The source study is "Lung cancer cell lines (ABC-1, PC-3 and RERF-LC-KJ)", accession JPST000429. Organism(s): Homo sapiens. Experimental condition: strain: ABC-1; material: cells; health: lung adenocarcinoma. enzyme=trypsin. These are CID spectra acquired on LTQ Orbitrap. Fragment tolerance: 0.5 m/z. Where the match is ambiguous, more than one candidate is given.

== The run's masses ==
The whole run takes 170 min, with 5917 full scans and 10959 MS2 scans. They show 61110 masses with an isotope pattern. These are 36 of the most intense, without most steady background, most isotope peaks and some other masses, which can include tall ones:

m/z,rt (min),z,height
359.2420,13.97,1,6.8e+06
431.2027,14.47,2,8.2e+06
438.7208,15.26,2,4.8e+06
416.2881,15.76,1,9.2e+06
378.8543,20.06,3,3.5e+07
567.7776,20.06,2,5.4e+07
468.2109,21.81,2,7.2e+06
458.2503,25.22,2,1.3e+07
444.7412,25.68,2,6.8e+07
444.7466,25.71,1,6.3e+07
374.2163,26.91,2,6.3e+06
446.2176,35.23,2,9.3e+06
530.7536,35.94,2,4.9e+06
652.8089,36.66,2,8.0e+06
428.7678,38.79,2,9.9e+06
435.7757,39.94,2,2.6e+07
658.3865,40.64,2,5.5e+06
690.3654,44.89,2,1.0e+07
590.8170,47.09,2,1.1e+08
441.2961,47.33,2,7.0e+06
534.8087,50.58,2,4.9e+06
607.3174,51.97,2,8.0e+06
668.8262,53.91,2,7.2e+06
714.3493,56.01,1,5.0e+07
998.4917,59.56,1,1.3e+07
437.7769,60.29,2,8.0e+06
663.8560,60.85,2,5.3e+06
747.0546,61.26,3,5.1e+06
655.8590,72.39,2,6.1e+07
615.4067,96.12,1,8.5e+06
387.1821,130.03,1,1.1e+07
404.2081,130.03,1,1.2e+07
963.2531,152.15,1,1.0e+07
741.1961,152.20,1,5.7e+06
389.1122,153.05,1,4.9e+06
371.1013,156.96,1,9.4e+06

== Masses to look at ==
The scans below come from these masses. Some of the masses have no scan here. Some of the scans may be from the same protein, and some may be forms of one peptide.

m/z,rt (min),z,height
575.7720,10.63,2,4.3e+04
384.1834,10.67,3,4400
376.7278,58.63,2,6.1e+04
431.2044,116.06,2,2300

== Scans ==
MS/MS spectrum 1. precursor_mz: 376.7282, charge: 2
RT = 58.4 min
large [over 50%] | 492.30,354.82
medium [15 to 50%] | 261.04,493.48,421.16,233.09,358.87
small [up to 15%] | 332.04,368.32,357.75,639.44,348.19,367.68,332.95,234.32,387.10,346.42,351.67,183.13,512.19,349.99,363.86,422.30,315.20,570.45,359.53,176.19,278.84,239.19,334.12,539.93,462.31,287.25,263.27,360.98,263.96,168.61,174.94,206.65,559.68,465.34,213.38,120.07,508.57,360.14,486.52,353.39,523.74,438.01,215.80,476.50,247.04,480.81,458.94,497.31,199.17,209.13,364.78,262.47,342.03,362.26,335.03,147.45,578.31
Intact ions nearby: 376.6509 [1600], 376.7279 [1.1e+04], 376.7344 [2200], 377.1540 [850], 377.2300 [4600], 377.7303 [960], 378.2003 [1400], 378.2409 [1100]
ID: no reliable match

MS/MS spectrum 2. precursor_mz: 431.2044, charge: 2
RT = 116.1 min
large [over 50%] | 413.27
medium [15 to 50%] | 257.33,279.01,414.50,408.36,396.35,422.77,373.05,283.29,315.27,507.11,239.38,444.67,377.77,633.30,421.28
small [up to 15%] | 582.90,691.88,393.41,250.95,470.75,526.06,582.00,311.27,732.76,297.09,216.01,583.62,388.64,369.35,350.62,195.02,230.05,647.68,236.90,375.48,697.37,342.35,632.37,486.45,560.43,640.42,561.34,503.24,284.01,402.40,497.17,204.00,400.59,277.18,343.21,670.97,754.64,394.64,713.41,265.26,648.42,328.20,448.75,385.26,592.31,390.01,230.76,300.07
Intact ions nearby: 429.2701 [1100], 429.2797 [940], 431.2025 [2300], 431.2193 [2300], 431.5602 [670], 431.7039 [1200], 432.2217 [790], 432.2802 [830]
ID: no confident match

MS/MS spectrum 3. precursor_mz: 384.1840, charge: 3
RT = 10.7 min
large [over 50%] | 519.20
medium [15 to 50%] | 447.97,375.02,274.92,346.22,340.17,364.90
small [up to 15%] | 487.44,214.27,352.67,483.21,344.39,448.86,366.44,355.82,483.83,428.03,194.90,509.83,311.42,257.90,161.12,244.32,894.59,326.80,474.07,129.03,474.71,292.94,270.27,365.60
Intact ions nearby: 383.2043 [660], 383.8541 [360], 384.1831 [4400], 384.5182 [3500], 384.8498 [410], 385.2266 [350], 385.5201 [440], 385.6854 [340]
ID: GGAASGSDSADKK
Estimated probability: 0.90
Ion assignments: 274.92 y5++, 270.27 y8+++, 894.59 y9+, 447.97 y9++, 483.21 y10++, 519.20 y11++, 365.60 y12+++, 344.39 b5+, 509.83 y11-H2O++

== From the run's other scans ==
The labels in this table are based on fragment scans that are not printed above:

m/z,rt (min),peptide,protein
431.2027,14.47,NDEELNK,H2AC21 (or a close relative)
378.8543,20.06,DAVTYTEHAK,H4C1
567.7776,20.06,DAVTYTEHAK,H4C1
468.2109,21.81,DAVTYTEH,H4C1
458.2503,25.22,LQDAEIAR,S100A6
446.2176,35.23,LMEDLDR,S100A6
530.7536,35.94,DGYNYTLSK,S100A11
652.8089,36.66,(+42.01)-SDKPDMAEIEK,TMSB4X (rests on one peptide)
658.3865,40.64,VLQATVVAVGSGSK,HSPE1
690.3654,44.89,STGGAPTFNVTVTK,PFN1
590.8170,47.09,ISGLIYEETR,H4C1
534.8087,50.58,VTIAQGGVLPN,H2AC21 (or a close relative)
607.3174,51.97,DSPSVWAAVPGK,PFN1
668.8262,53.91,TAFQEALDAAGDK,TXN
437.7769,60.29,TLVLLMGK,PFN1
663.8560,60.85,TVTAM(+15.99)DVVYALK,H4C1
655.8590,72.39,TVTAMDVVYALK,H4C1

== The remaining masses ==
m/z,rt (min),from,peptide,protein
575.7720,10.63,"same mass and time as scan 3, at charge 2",GGAASGSDSADKK,PIN4
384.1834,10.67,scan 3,GGAASGSDSADKK,PIN4
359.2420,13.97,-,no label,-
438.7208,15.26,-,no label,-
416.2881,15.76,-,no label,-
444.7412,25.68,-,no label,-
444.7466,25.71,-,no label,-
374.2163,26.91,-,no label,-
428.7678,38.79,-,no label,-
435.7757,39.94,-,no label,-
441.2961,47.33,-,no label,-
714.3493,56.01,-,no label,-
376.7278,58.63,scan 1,no label,-
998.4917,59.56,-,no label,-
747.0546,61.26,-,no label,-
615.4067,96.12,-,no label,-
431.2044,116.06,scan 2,no label,-
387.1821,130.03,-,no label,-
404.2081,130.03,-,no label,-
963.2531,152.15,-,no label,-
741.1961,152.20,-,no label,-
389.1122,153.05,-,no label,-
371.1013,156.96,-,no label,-